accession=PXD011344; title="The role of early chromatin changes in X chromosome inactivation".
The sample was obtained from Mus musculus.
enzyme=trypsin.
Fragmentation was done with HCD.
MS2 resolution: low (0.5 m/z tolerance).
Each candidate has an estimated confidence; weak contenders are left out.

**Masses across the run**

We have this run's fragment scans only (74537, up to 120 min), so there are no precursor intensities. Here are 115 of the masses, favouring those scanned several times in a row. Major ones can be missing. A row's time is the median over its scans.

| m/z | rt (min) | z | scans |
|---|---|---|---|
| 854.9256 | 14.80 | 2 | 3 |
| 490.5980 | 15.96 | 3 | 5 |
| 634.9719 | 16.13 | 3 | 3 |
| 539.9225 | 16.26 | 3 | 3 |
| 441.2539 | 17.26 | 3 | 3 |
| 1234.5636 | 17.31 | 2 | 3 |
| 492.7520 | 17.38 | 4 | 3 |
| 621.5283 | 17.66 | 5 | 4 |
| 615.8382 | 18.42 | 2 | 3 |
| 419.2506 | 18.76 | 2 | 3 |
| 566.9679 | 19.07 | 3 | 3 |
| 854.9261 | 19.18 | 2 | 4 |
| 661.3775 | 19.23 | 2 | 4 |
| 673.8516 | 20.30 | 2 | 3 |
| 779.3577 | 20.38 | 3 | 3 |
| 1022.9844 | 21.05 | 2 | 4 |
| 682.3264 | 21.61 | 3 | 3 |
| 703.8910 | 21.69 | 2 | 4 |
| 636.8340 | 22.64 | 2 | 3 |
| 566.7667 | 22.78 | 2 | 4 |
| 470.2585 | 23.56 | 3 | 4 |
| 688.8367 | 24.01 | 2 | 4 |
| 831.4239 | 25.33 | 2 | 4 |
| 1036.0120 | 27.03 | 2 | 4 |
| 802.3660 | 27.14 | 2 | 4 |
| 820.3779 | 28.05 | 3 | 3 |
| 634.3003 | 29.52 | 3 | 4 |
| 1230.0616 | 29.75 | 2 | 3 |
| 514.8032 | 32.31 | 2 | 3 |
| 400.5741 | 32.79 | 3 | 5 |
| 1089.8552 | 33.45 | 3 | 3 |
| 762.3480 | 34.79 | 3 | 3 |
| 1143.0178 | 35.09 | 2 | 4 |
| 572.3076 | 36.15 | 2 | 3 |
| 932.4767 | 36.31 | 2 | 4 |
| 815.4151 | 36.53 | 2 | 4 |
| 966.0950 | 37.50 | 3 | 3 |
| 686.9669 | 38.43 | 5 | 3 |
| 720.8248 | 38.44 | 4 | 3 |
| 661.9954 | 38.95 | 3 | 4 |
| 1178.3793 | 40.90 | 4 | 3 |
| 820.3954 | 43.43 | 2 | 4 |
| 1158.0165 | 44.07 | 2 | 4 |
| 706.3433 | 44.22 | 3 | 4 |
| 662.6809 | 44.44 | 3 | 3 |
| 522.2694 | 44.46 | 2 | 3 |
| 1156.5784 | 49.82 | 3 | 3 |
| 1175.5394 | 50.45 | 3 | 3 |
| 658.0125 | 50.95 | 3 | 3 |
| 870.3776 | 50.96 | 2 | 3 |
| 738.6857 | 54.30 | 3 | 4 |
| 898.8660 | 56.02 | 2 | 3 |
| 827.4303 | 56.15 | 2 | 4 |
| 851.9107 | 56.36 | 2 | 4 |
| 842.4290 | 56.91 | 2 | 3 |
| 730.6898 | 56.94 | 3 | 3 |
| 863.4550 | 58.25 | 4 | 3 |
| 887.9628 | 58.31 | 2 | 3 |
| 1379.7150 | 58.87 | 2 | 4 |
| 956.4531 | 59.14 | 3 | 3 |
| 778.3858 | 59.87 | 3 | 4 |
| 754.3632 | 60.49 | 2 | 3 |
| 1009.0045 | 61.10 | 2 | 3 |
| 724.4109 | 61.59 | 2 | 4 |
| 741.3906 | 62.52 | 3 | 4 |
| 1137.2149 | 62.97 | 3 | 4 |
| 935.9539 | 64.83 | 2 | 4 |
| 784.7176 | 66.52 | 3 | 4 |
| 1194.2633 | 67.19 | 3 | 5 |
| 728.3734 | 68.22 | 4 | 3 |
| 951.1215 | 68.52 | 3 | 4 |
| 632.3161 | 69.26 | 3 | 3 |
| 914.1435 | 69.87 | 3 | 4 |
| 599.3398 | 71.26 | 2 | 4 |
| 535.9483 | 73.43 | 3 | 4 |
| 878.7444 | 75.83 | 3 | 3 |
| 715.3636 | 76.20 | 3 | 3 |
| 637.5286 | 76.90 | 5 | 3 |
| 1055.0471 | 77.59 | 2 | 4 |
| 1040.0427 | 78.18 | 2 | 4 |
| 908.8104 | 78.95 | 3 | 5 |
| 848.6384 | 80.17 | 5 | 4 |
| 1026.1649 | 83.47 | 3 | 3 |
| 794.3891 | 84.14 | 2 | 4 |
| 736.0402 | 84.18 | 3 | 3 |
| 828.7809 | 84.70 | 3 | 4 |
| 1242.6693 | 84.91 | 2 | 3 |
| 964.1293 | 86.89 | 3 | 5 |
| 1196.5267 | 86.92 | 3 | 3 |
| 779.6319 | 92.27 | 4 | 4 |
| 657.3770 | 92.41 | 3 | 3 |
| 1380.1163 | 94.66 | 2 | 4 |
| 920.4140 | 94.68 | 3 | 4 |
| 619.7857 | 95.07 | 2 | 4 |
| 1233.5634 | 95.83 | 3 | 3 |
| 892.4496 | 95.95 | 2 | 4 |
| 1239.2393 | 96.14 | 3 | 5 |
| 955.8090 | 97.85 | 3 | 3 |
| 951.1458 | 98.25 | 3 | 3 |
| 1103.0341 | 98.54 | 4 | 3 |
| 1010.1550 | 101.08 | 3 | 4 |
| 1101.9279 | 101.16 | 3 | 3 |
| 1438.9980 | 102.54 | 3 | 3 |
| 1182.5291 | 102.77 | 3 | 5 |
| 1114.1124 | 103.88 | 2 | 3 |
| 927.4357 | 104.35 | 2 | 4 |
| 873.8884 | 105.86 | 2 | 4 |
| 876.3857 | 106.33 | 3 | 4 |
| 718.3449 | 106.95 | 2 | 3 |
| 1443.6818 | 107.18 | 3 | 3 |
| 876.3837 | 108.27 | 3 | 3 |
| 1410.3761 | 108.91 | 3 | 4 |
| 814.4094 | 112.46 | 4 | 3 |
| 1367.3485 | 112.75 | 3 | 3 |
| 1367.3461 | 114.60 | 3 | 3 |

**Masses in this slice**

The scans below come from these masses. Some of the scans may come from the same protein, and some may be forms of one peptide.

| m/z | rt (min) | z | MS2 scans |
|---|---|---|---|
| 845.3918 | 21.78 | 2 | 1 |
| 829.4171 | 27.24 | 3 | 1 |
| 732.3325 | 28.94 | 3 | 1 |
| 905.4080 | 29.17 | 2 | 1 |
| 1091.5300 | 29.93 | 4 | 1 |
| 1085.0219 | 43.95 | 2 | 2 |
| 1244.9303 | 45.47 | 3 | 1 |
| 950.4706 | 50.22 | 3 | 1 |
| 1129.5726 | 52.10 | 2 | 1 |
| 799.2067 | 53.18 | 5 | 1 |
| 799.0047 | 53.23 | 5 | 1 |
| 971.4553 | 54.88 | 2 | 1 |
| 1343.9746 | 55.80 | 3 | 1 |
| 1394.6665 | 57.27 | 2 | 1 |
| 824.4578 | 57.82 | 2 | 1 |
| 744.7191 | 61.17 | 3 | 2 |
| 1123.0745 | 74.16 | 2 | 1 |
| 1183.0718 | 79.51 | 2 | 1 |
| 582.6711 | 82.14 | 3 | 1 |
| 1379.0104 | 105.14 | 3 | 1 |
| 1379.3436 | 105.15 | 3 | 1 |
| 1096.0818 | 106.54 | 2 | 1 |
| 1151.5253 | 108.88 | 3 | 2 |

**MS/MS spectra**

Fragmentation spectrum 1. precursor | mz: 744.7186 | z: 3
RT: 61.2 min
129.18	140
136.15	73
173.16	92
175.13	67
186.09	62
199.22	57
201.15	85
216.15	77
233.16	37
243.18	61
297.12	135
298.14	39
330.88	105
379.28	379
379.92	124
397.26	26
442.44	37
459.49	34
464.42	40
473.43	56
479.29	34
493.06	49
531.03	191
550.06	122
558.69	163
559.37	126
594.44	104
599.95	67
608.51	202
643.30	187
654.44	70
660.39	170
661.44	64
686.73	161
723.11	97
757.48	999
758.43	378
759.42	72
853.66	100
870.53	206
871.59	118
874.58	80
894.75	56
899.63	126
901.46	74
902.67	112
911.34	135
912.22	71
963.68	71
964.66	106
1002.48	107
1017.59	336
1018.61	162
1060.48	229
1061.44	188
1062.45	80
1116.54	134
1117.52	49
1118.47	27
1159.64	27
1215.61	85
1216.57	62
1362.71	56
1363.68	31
Ion assignments: 175.13 y1 | 216.15 b2 | 330.88 y6^2 | 379.28 y7^2 | 550.06 y10-18^2 or b10-18^2 | 558.69 b10^2 or y10^2 | 608.51 b11^2 | 643.30 y6-17 | 660.39 y6 | 661.44 y6 iso1 | 757.48 y7 | 758.43 y7 iso1 | 870.53 y8 | 871.59 y8 iso1 | 1002.48 b9 | 1017.59 y9 | 1018.61 y9 iso1 | 1116.54 b10 | 1117.52 b10 iso1 | 1215.61 b11 | 1216.57 b11 iso1 | 1362.71 b12 | 1363.68 b12 iso1
ID: SQSFSHSIQNVFLPPSSITR [90%]
Protein: Isoform 2 of Serine-rich coiled-coil domain-containing protein 2 (Ccser2, Q3UHI0-2) (or a close relative)

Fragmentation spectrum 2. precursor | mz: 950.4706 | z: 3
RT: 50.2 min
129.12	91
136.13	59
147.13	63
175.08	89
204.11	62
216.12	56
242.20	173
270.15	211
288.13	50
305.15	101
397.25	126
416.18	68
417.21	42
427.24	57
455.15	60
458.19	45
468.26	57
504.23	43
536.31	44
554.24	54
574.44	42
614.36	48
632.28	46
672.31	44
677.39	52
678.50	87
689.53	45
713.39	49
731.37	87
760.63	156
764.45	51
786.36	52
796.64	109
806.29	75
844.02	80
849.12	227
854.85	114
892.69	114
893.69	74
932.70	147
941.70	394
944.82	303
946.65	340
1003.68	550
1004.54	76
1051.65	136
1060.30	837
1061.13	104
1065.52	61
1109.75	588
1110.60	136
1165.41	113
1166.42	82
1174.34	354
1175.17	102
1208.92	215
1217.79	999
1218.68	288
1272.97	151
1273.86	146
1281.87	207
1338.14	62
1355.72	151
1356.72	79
Ion assignments: 129.12 y1-18 | 136.13 immonium Y | 175.08 b2 | 204.11 y2 | 270.15 b3-18 | 288.13 b3 | 416.18 b4 | 574.44 y16^3 | 614.36 b6-18 | 632.28 b6 | 677.39 y7 | 678.50 y13^2 | 689.53 b13-18^2 | 713.39 b7-18 | 731.37 b7 | 796.64 y15^2 | 854.85 y24^3 | 892.69 y25^3 | 944.82 precursor-18^3 | 946.65 y18^2 | 1003.68 y19^2 | 1060.30 y20^2 | 1109.75 y21^2 | 1174.34 y22^2 | 1217.79 y23^2 | 1272.97 y24-18^2 or y24-17^2 | 1281.87 y24^2 | 1338.14 y25^2 | 1355.72 y13 | 1356.72 y13 iso1
ID: SSLQSEVLNGNEHVGFGFNRPYAAAGK [99%]
Protein: Isoform 2 of Serine-rich coiled-coil domain-containing protein 2 (Ccser2, Q3UHI0-2) (or a close relative)

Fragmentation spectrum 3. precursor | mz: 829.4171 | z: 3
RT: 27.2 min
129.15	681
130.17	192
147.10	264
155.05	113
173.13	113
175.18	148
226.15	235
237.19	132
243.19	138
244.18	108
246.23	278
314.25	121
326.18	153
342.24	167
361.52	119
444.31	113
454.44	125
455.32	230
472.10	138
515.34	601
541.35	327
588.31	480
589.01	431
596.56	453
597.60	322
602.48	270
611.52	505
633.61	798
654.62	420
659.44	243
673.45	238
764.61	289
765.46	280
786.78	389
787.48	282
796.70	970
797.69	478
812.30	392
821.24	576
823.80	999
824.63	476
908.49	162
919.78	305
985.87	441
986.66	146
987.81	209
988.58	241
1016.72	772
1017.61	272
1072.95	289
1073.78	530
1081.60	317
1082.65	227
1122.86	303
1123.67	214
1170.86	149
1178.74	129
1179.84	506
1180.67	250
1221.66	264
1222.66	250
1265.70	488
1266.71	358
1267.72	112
Ion assignments: 129.15 y1-18 | 147.10 y1 | 226.15 b2-17 | 243.19 b2 | 314.25 a3 | 342.24 b3 | 455.32 b4 | 541.35 y9^2 | 589.01 b17^3 | 602.48 b12-18^2 | 611.52 b12^2 | 633.61 y11^2 | 786.78 y22^3 | 823.80 precursor-18^3 | 908.49 b8 | 919.78 y17^2 | 987.81 y18^2 | 1016.72 y19^2 | 1072.95 y20^2 | 1081.60 y9 | 1082.65 y9 iso1 | 1122.86 y21^2 | 1170.86 b22^2 or y22-18^2 | 1179.84 y22^2 | 1221.66 b12 | 1222.66 b12 iso1 | 1265.70 y11 | 1266.71 y11 iso1
ID: KNVLGHMQQGGAPSPFDRNFGTK [99%]
Protein: ATP-dependent 6-phosphofructokinase, platelet type (Pfkp, Q9WUA3)

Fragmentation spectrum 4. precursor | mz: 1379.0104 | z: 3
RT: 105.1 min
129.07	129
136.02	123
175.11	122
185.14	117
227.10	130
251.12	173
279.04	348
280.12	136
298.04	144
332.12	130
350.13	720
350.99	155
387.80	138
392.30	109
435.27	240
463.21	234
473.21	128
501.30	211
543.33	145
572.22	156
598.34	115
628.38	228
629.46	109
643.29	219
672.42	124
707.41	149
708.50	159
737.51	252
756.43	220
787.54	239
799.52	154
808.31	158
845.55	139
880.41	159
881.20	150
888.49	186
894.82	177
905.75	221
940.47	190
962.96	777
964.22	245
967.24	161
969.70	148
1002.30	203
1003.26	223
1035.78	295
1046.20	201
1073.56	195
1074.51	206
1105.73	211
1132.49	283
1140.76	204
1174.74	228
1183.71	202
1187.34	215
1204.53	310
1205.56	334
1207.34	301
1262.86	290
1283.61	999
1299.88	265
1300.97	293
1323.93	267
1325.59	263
Ion assignments: 136.02 immonium Y | 175.11 y1 | 251.12 a2 | 279.04 b2 | 332.12 b3-18 | 350.13 b3 | 350.99 b3 iso1 | 387.80 y7^2 | 463.21 b4 | 756.43 y7-18 | 787.54 y16^2 | 880.41 y18^2 | 888.49 y9 | 1073.56 y11 | 1074.51 b9 | 1174.74 y12 | 1187.34 y23^2
ID: MFAIYDGFEGFANGQIKEIGWADVGGWTGQGGSILGTKR selected as M+1 [75%] or MFAIYDGFEGFAN[Deamidated]GQIKEIGWADVGGWTGQGGSILGTKR [10%] or something unlisted [15%]
Protein: ATP-dependent 6-phosphofructokinase, platelet type (Pfkp, Q9WUA3)

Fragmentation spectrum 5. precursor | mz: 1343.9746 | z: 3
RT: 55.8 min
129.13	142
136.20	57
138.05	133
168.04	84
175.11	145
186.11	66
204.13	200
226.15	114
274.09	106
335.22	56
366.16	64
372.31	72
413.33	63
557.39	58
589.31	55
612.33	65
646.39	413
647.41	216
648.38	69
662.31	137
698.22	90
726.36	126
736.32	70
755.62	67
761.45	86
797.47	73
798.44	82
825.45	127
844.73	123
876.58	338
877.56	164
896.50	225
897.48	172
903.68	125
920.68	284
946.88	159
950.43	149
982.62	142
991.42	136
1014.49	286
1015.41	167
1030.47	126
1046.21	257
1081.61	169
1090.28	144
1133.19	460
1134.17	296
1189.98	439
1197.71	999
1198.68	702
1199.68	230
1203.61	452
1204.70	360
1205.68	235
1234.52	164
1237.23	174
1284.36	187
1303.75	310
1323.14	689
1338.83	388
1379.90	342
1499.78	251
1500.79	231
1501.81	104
Ion assignments: 129.13 y1-18 | 136.20 immonium Y | 175.11 b2 | 589.31 b6 | 646.39 y6 | 647.41 y6 iso1 | 726.36 b7 | 761.45 y7 | 797.47 a8 | 825.45 b8 | 844.73 y22^3 | 876.58 y16^2 | 896.50 b9 | 1030.47 b18-18^2 | 1090.28 b19^2 or b29^3
ID: SSQQASHVAPKETFTYEWTVPKEM[Oxidation]GPTYADPVCLSK selected as M+1 [85%] or something unlisted [15%]
Protein: a variant or close relative of Ceruloplasmin (Cp, Q61147)

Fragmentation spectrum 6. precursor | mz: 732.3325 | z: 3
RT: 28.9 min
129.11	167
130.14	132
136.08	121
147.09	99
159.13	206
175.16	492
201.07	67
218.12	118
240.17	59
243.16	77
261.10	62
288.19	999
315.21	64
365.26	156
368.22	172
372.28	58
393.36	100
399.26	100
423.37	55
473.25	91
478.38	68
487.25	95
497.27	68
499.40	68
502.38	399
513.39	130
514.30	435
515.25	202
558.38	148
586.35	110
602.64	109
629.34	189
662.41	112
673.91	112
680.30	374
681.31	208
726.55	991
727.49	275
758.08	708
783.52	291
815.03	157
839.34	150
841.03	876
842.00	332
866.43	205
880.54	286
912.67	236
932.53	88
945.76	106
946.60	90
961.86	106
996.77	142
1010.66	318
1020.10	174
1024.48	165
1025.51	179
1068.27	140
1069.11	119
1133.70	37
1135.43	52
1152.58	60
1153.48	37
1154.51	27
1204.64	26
Ion assignments: 129.11 a1 | 159.13 immonium W | 175.16 y1 | 218.12 y3^2 | 315.21 b5^2 | 393.36 b6^2 | 399.26 b3 | 497.27 b4-17 | 514.30 b4 | 515.25 b4 iso1 | 629.34 b5 | 662.41 y6-18 | 680.30 y6 | 681.31 y6 iso1 | 758.08 b13^2 | 783.52 y14^2 | 815.03 b15^2 | 839.34 b7-17 | 841.03 y15^2 | 866.43 y8 | 880.54 b16^2 | 1010.66 b18^2 | 1024.48 y10 | 1025.51 b8-17 | 1135.43 y11-17
ID: RLEDDRAWQGTADGGMMER selected as M+1 [90%]
Protein: Scaffold attachment factor B1 (Safb, D3YXK2)

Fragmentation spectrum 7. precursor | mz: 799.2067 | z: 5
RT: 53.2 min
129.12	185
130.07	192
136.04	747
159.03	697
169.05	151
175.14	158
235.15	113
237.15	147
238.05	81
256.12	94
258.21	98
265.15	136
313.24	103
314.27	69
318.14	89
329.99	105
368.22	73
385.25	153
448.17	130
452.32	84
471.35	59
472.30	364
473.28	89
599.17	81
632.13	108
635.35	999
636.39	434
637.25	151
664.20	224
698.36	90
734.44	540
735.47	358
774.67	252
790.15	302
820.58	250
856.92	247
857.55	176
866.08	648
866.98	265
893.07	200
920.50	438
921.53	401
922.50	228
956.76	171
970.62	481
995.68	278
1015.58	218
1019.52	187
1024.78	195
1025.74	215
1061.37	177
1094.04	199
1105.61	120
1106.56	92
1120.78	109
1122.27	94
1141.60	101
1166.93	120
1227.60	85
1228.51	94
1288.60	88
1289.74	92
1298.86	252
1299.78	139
Ion assignments: 136.04 immonium Y | 159.03 immonium W | 175.14 y1 | 237.15 a2 | 265.15 b2 | 318.14 b3-18 or y5^2 | 385.25 y3 | 472.30 y4 | 473.28 y4 iso1 | 635.35 y5 | 636.39 y5 iso1 | 698.36 y12^2 | 734.44 y6 | 920.50 y7 | 956.76 b17^2 | 1024.78 b29^3 | 1227.60 y10 | 1288.60 y23-18^2 | 1289.74 b24-18^2 | 1298.86 b24^2
ID: YTASTPLRKPQPGQQEEKDSSGPLPASGYWVYSPIR selected as M+1 [85%] or something unlisted [15%]
Protein: Centriolin (Cntrl, A2AL36)

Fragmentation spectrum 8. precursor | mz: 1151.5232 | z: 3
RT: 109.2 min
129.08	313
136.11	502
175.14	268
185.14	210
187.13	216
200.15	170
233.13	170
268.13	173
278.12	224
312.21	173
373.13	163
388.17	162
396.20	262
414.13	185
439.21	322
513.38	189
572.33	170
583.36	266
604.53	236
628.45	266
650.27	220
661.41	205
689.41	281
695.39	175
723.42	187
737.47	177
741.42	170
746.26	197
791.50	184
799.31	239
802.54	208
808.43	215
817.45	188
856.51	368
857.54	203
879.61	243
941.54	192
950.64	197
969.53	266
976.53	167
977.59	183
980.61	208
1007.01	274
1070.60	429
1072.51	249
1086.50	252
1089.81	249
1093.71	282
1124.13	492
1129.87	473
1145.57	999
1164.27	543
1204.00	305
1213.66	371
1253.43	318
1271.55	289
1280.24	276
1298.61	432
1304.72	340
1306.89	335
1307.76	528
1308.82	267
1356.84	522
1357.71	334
Ion assignments: 136.11 immonium Y | 175.14 y1 | 233.13 b2-18 | 312.21 y2 | 396.20 b3-18 | 414.13 b3 | 583.36 y5 | 723.42 b6-17 | 799.31 y7 | 856.51 y8 | 857.54 y8 iso1 | 969.53 y9 | 976.53 y28^3 | 1070.60 y10 | 1145.57 precursor-18^3 | 1164.27 y22^2 | 1213.66 y23^2 | 1307.76 y25^2 | 1356.84 y26^2
ID: YSYLNVVGMVGSIDN[Deamidated]DFCGTDMTIGTDSALHR [60%] or YSYLN[Deamidated]VVGMVGSIDNDFCGTDMTIGTDSALHR [10%] or something unlisted [30%]
The fragments leave the site open.
Protein: ATP-dependent 6-phosphofructokinase, platelet type (Pfkp, Q9WUA3), if the peptide is right

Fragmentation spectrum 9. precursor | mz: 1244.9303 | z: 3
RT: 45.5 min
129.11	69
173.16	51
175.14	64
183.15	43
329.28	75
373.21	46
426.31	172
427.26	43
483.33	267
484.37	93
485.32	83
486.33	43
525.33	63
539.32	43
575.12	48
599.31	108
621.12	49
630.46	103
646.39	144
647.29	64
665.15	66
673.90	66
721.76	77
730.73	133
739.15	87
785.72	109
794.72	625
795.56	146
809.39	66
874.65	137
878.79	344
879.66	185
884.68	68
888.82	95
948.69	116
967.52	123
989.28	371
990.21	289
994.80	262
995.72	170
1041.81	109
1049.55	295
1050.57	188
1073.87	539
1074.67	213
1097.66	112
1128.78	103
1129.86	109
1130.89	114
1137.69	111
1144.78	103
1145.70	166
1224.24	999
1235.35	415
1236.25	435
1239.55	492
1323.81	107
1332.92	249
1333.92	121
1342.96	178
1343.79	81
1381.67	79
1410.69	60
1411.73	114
Ion assignments: 173.16 a2 | 175.14 y1 | 183.15 b2-18 | 329.28 y3 | 426.31 y4 | 427.26 y4 iso1 | 483.33 y5 | 484.37 y5 iso1 | 525.33 b9^2 | 599.31 b5 | 630.46 b11^2 or b17^3 | 646.39 y6 | 647.29 y6 iso1 | 673.90 b12^2 | 730.73 b13^2 | 794.72 b14^2 | 809.39 y7 | 967.52 y9 | 994.80 b18^2 | 1049.55 b9 | 1050.57 b9 iso1 | 1073.87 y20^2 | 1137.69 y21^2 | 1342.96 y25^2 | 1410.69 y13
ID: VTFHNKGQHPLSIQPM[Oxidation]GVSFTAENEGTYYGPPGR [99%]
Protein: Ceruloplasmin (Cp, Q61147)

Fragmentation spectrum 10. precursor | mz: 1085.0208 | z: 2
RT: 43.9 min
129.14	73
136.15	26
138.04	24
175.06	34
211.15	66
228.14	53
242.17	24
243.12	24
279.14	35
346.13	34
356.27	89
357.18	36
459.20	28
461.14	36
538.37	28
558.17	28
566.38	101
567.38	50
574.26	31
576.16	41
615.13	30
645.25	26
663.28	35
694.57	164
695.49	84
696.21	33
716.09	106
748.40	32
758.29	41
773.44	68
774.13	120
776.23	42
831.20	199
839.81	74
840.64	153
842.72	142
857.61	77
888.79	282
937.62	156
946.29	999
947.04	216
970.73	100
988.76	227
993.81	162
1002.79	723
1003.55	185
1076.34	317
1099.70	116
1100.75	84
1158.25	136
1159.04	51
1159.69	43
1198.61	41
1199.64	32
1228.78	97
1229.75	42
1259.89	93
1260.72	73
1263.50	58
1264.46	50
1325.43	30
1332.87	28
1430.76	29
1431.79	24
Ion assignments: 136.15 immonium Y | 211.15 b2-17 | 228.14 b2 | 279.14 y2 | 356.27 b3 | 538.37 a5 | 566.38 b5 | 567.38 b5 iso1 | 694.57 b6 | 695.49 b6 iso1 | 716.09 b12^2 | 831.20 b14^2 | 840.64 b7-17 | 857.61 b7 | 888.79 b15^2 | 946.29 b16^2 | 970.73 b8 | 1002.79 b17^2 | 1076.34 precursor-18^2 | 1099.70 b9 | 1100.75 b9 iso1 | 1228.78 b10 | 1229.75 b10 iso1 | 1430.76 b12 | 1431.79 b12 iso1
ID: ARKPIKYLEESDDDDDLF [99%]
Protein: DNA topoisomerase 2-alpha (Top2a, Q01320)

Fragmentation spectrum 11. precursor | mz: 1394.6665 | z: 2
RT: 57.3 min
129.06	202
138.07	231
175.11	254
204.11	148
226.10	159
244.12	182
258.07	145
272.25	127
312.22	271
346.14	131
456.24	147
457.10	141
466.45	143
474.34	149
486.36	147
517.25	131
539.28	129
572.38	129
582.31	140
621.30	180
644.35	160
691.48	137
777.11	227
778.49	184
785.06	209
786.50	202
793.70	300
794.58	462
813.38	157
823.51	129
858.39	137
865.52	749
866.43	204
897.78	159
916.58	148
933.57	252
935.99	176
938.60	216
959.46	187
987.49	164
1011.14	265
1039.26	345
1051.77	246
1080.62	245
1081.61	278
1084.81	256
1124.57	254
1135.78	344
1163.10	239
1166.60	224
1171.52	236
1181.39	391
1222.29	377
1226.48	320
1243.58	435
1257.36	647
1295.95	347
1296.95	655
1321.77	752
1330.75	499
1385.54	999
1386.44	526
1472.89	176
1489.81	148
Ion assignments: 129.06 y1-18 | 346.14 y3 | 456.24 y4-18 | 474.34 y4 | 621.30 y5 | 865.52 y7 | 866.43 y7 iso1 | 959.46 a9 | 987.49 b9 | 1080.62 y10 | 1181.39 b11 | 1243.58 y11 | 1257.36 b23^2 | 1330.75 y12 | 1385.54 precursor-18^2
ID: GSPYRESPLGHFESYGGTPFFQAQK selected as M+1 [99%]
Protein: Isoform 2 of Serine-rich coiled-coil domain-containing protein 2 (Ccser2, Q3UHI0-2) (or a close relative)

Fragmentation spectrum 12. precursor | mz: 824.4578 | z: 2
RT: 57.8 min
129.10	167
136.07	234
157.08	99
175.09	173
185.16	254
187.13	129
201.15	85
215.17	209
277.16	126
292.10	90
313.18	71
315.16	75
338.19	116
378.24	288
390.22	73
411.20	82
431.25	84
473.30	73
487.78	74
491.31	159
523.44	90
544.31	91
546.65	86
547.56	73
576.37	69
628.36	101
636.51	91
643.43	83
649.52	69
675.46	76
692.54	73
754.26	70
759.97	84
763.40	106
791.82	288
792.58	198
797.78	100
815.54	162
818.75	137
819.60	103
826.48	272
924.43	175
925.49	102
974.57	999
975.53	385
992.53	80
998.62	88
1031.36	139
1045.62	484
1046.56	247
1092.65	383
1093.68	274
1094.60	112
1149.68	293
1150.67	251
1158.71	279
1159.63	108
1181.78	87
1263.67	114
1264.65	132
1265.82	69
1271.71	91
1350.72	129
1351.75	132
Ion assignments: 136.07 immonium Y | 157.08 a2 or y1-18 | 175.09 y1 | 185.16 b2 | 338.19 y2 | 636.51 b7-17 | 815.54 precursor-18^2 | 924.43 y8 | 925.49 y8 iso1 | 1092.65 y10 | 1093.68 y10 iso1 | 1149.68 y11 | 1150.67 y11 iso1 | 1263.67 y12 | 1350.72 y13 | 1351.75 y13 iso1
ID: LALSNGPAVSSTLVYR [99%]
Protein: Isoform 2 of Serine-rich coiled-coil domain-containing protein 2 (Ccser2, Q3UHI0-2) (or a close relative)

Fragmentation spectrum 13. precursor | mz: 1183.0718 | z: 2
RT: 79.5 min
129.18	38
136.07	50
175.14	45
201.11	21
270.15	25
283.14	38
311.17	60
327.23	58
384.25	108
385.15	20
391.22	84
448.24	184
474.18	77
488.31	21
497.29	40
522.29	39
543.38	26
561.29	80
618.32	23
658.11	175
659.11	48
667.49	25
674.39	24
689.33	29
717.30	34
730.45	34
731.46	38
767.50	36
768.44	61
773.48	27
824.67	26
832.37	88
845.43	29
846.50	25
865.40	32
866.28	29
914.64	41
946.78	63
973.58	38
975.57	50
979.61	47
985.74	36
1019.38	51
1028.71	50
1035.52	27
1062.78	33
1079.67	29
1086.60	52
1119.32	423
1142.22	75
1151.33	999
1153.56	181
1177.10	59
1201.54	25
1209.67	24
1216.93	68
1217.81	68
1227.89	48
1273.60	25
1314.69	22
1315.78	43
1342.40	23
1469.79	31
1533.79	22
Ion assignments: 129.18 y1-18 | 136.07 immonium Y | 283.14 a2 | 311.17 b2 | 391.22 y3 | 448.24 y4 | 474.18 b3 | 618.32 b5 | 674.39 y6 | 689.33 a6 | 717.30 b6 | 731.46 y7 | 832.37 b7 | 979.61 y9 | 1273.60 b11
ID: M[Oxidation]YYSGVDPTKDIFTGLIGPM[Oxidation]K [99%]
Protein: Ceruloplasmin (Cp, Q61147)

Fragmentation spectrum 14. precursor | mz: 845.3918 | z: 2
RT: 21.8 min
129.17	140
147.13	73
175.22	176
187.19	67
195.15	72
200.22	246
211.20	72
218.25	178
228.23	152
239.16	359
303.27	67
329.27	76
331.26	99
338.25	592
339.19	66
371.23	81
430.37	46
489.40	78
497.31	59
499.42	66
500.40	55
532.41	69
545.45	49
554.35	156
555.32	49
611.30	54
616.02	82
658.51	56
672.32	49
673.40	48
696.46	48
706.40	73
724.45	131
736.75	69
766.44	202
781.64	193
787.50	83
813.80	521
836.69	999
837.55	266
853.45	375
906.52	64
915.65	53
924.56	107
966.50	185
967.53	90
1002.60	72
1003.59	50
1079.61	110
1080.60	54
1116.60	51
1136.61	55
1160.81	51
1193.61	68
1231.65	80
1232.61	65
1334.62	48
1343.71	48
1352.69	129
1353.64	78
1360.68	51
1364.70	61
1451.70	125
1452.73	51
Ion assignments: 175.22 y1 | 211.20 a2 | 239.16 b2 | 338.25 y2 | 497.31 b5 | 554.35 y4 | 555.32 y4 iso1 | 611.30 b6 | 696.46 a7 | 706.40 b7-18 | 724.45 b7 | 766.44 y6 | 836.69 precursor-18^2 | 853.45 y7 | 906.52 b9-18 | 924.56 b9 | 966.50 y8 | 967.53 y8 iso1 | 1079.61 y9 | 1080.60 y9 iso1 | 1136.61 b11 | 1193.61 y10 | 1334.62 b13-18 | 1352.69 b13 | 1353.64 b13 iso1 | 1364.70 y12 | 1451.70 y13 | 1452.73 y13 iso1
ID: HTSGNNLISPDTDYR [99%]
Protein: Isoform 2 of Serine-rich coiled-coil domain-containing protein 2 (Ccser2, Q3UHI0-2) (or a close relative)

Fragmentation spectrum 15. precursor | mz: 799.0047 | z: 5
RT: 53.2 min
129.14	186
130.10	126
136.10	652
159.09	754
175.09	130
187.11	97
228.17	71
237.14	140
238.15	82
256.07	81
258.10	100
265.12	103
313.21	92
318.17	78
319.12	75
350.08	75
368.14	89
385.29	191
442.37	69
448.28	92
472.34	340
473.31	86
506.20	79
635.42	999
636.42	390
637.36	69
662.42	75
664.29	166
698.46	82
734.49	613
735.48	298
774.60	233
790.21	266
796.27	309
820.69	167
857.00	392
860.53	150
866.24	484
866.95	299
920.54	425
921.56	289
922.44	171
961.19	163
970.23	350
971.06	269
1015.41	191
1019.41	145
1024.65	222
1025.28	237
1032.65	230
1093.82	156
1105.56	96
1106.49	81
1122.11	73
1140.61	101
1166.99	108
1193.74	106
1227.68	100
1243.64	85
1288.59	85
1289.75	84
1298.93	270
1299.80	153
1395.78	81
Ion assignments: 136.10 immonium Y | 159.09 immonium W | 175.09 y1 | 237.14 a2 | 265.12 b2 | 385.29 y3 | 472.34 y4 | 473.31 y4 iso1 | 506.20 b5-18 | 635.42 y5 | 636.42 y5 iso1 | 698.46 y12^2 | 734.49 y6 | 735.48 y6 iso1 | 796.27 b22^3 | 866.24 b24^3 | 920.54 y7 | 921.56 y7 iso1 | 970.23 b28^3 | 1024.65 b29^3 | 1140.61 y9 | 1193.74 b22^2 | 1227.68 y10 | 1243.64 b11 | 1298.93 b24^2 | 1395.78 y12
ID: YTASTPLRKPQPGQQEEKDSSGPLPASGYWVYSPIR [90%]
Protein: Centriolin (Cntrl, A2AL36)

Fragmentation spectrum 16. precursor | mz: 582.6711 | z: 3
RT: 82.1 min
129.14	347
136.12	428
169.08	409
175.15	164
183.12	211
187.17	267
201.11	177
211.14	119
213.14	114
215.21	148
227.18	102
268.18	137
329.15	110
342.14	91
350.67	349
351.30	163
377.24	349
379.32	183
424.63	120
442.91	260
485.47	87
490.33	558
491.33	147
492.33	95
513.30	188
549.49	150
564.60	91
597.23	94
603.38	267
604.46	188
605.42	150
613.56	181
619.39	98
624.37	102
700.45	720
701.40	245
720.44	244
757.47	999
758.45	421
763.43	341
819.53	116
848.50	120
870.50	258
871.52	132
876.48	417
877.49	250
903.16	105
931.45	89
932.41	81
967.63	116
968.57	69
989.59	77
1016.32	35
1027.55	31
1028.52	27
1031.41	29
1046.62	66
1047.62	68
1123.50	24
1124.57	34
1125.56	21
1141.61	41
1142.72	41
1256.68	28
Ion assignments: 136.12 immonium Y | 175.15 y1 | 211.14 b2-17 | 350.67 y6^2 | 377.24 y3 | 379.32 y7^2 | 490.33 y4 | 491.33 y4 iso1 | 564.60 y11^2 | 603.38 y5 | 619.39 b5 | 700.45 y6 | 701.40 y6 iso1 | 757.47 y7 | 758.45 y7 iso1 | 763.43 b7 | 870.50 y8 | 871.52 y8 iso1 | 876.48 b8 | 877.49 b8 iso1 | 989.59 b9 | 1046.62 b10 | 1256.68 b12
ID: VKDLYSGLIGPLIVCR [99%]
Protein: Ceruloplasmin (Cp, Q61147)

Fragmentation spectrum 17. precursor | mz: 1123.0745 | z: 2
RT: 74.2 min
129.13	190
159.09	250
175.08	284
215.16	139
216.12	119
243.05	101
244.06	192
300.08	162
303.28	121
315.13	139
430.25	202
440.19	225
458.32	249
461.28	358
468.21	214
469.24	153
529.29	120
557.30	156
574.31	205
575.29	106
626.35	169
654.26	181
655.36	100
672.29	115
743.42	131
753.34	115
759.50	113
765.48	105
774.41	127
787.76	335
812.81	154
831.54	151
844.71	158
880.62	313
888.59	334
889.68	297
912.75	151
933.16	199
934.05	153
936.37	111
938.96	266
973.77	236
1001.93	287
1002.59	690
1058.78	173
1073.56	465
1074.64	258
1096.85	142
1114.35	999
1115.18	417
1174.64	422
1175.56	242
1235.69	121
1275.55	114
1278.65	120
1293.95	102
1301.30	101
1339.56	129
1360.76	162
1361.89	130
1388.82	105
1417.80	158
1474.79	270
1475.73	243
Ion assignments: 159.09 immonium W | 175.08 y1 | 215.16 a2 | 243.05 b2 | 300.08 b3 | 303.28 y2 | 458.32 a4 | 461.28 y4 | 468.21 b4-18 | 529.29 a5 | 557.30 b5 | 574.31 y5 | 654.26 b6-18 | 655.36 b6-18 iso1 | 672.29 b6 | 743.42 a7 | 753.34 b7-18 | 774.41 y7 | 787.76 y16^2 | 831.54 y8 | 880.62 y18^2 | 888.59 y9 | 973.77 y19^2 | 1001.93 y20^2 | 1058.78 y21^2 | 1073.56 y11 | 1074.64 y11 iso1 | 1114.35 precursor-18^2 | 1174.64 y12 | 1175.56 y12 iso1 | 1339.56 b13-18 | 1360.76 y13 | 1361.89 y13 iso1 | 1417.80 y14 | 1474.79 y15 | 1475.73 y15 iso1
ID: EIGWADVGGWTGQGGSILGTKR [99%]
Protein: ATP-dependent 6-phosphofructokinase, platelet type (Pfkp, Q9WUA3)

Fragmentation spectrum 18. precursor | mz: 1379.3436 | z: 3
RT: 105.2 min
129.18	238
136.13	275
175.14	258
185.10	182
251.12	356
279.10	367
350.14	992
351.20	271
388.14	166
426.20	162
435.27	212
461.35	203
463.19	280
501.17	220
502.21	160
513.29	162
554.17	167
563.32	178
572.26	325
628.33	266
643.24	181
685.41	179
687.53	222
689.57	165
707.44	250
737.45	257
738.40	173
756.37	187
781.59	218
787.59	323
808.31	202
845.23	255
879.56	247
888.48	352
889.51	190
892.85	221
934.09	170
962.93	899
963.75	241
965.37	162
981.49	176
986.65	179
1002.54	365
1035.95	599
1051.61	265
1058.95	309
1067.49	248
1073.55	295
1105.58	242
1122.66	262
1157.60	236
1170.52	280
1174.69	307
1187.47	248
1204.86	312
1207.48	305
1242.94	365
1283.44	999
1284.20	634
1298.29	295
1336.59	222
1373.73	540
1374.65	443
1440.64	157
Ion assignments: 136.13 immonium Y | 175.14 y1 | 251.12 a2 | 279.10 b2 | 350.14 b3 | 351.20 b3 iso1 | 461.35 y4 | 463.19 b4 | 687.53 y6 | 756.37 y7-18 | 787.59 y16^2 | 888.48 y9 | 889.51 y9 iso1 | 1058.95 y21^2 | 1067.49 b19^2 | 1073.55 y11 | 1157.60 y12-17 | 1174.69 y12 | 1187.47 y23^2 | 1336.59 y26^2
ID: MFAIYDGFEGFAN[Deamidated]GQIKEIGWADVGGWTGQGGSILGTKR selected as M+1 [55%] or MFAIYDGFEGFANGQIKEIGWADVGGWTGQGGSILGTKR selected as M+2 [25%] or MFAIYDGFEGFANGQ[Deamidated]IKEIGWADVGGWTGQGGSILGTKR selected as M+1 [5%]
The 1 Da shift has two readings: isotope or deamidation.
Protein: ATP-dependent 6-phosphofructokinase, platelet type (Pfkp, Q9WUA3)

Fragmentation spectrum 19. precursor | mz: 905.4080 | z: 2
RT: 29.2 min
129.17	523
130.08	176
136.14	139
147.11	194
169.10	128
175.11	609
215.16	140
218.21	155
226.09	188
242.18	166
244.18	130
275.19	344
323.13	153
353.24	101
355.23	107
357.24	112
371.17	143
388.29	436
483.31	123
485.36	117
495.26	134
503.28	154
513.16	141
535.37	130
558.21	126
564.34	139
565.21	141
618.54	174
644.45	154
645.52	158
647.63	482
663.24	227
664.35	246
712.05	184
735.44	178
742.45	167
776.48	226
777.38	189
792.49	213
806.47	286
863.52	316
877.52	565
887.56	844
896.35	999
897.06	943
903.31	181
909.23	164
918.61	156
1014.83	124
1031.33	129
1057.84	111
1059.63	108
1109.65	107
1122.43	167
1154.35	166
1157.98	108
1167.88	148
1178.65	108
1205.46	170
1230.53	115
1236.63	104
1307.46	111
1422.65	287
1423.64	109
Ion assignments: 129.17 y1-18 | 147.11 y1 | 169.10 b2-18 | 218.21 y2 | 275.19 y3 | 388.29 y4 | 485.36 y5-18 | 503.28 y5 | 712.05 b12^2 | 896.35 precursor-18^2 | 1122.43 b9 | 1236.63 b10 | 1307.46 b11 | 1422.65 b12 | 1423.64 b12 iso1
ID: EGQFRDEMENADLGAK [99%]
Protein: Centriolin (Cntrl, A2AL36)

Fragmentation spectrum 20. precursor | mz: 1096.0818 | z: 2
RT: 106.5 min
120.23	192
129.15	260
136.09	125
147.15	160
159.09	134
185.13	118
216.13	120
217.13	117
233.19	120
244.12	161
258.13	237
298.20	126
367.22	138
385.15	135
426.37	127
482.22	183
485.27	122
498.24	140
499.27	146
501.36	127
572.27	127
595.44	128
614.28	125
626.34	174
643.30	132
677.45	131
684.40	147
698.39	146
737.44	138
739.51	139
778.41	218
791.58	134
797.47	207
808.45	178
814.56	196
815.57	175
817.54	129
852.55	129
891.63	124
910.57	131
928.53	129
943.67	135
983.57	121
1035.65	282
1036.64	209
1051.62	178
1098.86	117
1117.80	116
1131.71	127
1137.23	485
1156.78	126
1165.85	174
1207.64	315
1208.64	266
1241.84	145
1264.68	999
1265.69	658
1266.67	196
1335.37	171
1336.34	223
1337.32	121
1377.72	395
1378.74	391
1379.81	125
Ion assignments: 120.23 immonium F | 367.22 b4-18 | 385.15 b4 | 482.22 b5-17 | 499.27 b5 | 595.44 b6-17 or y12-18^2 | 677.45 y6 | 698.39 b7-17 | 778.41 y7 | 797.47 b8-17 | 814.56 b8 | 891.63 y8 | 910.57 b9-17 | 1035.65 y10 | 1036.64 y10 iso1 | 1156.78 b12 | 1207.64 y12 | 1208.64 y12 iso1 | 1264.68 y13 | 1265.69 y13 iso1 | 1377.72 y14 | 1378.74 y14 iso1
ID: LGITNLCVIGGDGSLTGANLFR [90%]
Protein: ATP-dependent 6-phosphofructokinase, platelet type (Pfkp, Q9WUA3)

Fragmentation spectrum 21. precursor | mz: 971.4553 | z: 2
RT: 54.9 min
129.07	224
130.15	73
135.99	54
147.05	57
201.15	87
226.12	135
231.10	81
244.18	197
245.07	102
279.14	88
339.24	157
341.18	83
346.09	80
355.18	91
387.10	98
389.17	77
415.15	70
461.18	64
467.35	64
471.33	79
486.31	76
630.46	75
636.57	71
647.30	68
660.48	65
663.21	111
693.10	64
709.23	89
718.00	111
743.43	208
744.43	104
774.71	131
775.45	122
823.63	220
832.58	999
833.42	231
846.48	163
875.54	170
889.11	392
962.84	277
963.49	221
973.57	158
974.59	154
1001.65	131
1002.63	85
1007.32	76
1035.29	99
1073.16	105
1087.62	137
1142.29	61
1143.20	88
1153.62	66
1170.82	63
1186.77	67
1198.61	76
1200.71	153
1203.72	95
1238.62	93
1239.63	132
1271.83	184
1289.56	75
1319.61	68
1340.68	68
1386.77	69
Against scan 10, the neutral mass is about 227.13 Da lighter. Recurring here: that scan's y2. Shifted by that mass: scan 10's b5 to 339.24 (b3 here), b6 to 467.35 (b4 here), b7 to 630.46 (b5 here), b8 to 743.43 (b6 here), b10 to 1001.65 (b8 here).
Ion assignments: 135.99 immonium Y | 226.12 b2 | 279.14 y2 | 339.24 b3 | 467.35 b4 | 630.46 b5 | 743.43 b6 | 744.43 b6 iso1 | 832.58 b14^2 | 889.11 b15^2 | 973.57 a8 | 1001.65 b8 | 1002.63 b8 iso1 | 1186.77 b10-17 | 1203.72 b10
ID: KPIKYLEESDDDDDLF [99%]
Protein: DNA topoisomerase 2-alpha (Top2a, Q01320)

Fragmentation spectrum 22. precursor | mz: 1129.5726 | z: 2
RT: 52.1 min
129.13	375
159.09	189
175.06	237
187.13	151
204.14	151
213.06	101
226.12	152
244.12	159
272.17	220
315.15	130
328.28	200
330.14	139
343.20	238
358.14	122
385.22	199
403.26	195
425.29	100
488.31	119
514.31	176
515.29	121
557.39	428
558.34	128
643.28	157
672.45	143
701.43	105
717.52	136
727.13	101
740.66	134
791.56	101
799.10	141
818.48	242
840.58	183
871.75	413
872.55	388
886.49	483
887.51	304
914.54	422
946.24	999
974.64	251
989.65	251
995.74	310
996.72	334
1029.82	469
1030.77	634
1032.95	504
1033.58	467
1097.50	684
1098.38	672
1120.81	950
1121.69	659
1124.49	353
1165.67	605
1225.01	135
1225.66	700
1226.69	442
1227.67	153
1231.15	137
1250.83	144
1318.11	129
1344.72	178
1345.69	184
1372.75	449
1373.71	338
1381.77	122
Ion assignments: 175.06 y1 | 272.17 y2 | 328.28 b3 | 343.20 y3 | 385.22 b4 | 514.31 b5 | 557.39 y5 | 558.34 y5 iso1 | 643.28 b6 | 672.45 y6 | 886.49 b8 | 887.51 b8 iso1 | 914.54 y8 | 1033.58 b9 | 1120.81 precursor-18^2 | 1225.66 y11 | 1226.69 y11 iso1 | 1344.72 b12 | 1345.69 b12 iso1 | 1372.75 y12 | 1373.71 y12 iso1
ID: KAKGEEQDFPVDLEDTIAPR [99%]
Protein: DNA topoisomerase 2-alpha (Top2a, Q01320)

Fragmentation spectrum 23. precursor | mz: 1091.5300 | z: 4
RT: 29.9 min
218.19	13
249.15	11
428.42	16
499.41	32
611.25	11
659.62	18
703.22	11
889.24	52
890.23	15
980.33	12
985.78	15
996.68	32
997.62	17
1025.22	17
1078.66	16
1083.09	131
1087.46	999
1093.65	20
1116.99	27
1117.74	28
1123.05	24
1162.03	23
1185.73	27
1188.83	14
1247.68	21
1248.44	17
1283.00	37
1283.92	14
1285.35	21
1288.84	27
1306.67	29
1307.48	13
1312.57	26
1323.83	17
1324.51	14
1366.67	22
Ion assignments: 1116.99 b21^2 | 1123.05 y20^2 | 1185.73 y32^3
ID: SAFSNLSTSQM[Oxidation]LSPAQESHVNMDLPPVSEQIMQTLSELAK selected as M+1 [25%] or SAFSNLSTSQMLSPAQESHVNMDLPPVSEQIM[Oxidation]QTLSELAK selected as M+1 [15%] or SAFSNLSTSQMLSPAQESHVNM[Oxidation]DLPPVSEQIMQTLSELAK selected as M+1 [15%] or something unlisted [45%]
The fragments leave the site open.
Protein: Exocyst complex component 4 (Exoc4, O35382), if the peptide is right

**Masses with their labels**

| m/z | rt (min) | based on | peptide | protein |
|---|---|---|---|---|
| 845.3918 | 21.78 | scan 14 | HTSGNNLISPDTDYR | Ccser2 (or a close relative) |
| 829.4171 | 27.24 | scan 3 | KNVLGHMQQGGAPSPFDRNFGTK | Pfkp |
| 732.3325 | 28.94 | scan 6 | RLEDDRAWQGTADGGMMER selected as M+1 | Safb |
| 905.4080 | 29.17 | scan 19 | EGQFRDEMENADLGAK | Cntrl |
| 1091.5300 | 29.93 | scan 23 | SAFSNLSTSQM[Oxidation]LSPAQESHVNMDLPPVSEQIMQTLSELAK selected as M+1 (only a guess) | Exoc4, if the peptide is right |
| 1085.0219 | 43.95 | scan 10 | ARKPIKYLEESDDDDDLF | Top2a |
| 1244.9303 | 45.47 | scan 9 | VTFHNKGQHPLSIQPM[Oxidation]GVSFTAENEGTYYGPPGR | Cp |
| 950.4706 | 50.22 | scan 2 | SSLQSEVLNGNEHVGFGFNRPYAAAGK | Ccser2 (or a close relative) |
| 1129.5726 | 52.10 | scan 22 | KAKGEEQDFPVDLEDTIAPR | Top2a |
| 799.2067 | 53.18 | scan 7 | YTASTPLRKPQPGQQEEKDSSGPLPASGYWVYSPIR selected as M+1 | Cntrl |
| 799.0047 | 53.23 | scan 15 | YTASTPLRKPQPGQQEEKDSSGPLPASGYWVYSPIR | Cntrl |
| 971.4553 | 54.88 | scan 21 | KPIKYLEESDDDDDLF | Top2a |
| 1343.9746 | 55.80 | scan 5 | SSQQASHVAPKETFTYEWTVPKEM[Oxidation]GPTYADPVCLSK selected as M+1 | a variant or close relative of Cp |
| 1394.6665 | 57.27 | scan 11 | GSPYRESPLGHFESYGGTPFFQAQK selected as M+1 | Ccser2 (or a close relative) |
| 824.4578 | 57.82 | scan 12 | LALSNGPAVSSTLVYR | Ccser2 (or a close relative) |
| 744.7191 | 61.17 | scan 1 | SQSFSHSIQNVFLPPSSITR | Ccser2 (or a close relative) |
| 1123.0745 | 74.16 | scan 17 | EIGWADVGGWTGQGGSILGTKR | Pfkp |
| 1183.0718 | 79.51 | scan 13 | M[Oxidation]YYSGVDPTKDIFTGLIGPM[Oxidation]K | Cp |
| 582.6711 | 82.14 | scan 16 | VKDLYSGLIGPLIVCR | Cp |
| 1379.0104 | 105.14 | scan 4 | MFAIYDGFEGFANGQIKEIGWADVGGWTGQGGSILGTKR selected as M+1 (modification uncertain) | Pfkp |
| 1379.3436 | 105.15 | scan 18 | MFAIYDGFEGFAN[Deamidated]GQIKEIGWADVGGWTGQGGSILGTKR selected as M+1 (uncertain) | Pfkp |
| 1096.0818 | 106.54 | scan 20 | LGITNLCVIGGDGSLTGANLFR | Pfkp |
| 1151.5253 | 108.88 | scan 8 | YSYLNVVGMVGSIDN[Deamidated]DFCGTDMTIGTDSALHR (uncertain) | Pfkp, if the peptide is right |

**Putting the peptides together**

- Scans 1, 2, 11, 12 and 14: 5 peptides of Isoform 2 of Serine-rich coiled-coil domain-containing protein 2 (Ccser2, Q3UHI0-2). These scans cover residues 220-239, 272-298, 300-315, 479-493 and 623-647 of its 1038 residues. Each could also come from a close relative.
- Scans 3, 4, 17, 18 and 20: 4 peptides of ATP-dependent 6-phosphofructokinase, platelet type (Pfkp, Q9WUA3). These scans cover residues 116-137, 442-480 and 665-687 of its 784 residues. Scan 8 may belong here too.
- Scans 5, 9, 13 and 16: 4 peptides of Ceruloplasmin (Cp, Q61147) or of its close relatives.
- Scans 7, 15 and 19: 2 peptides of Centriolin (Cntrl, A2AL36). These scans cover residues 1055-1070 and 1173-1208 of its 2334 residues.
- Scans 10, 21 and 22: 3 peptides of DNA topoisomerase 2-alpha (Top2a, Q01320). These scans cover residues 1486-1505 and 1511-1528 of its 1528 residues.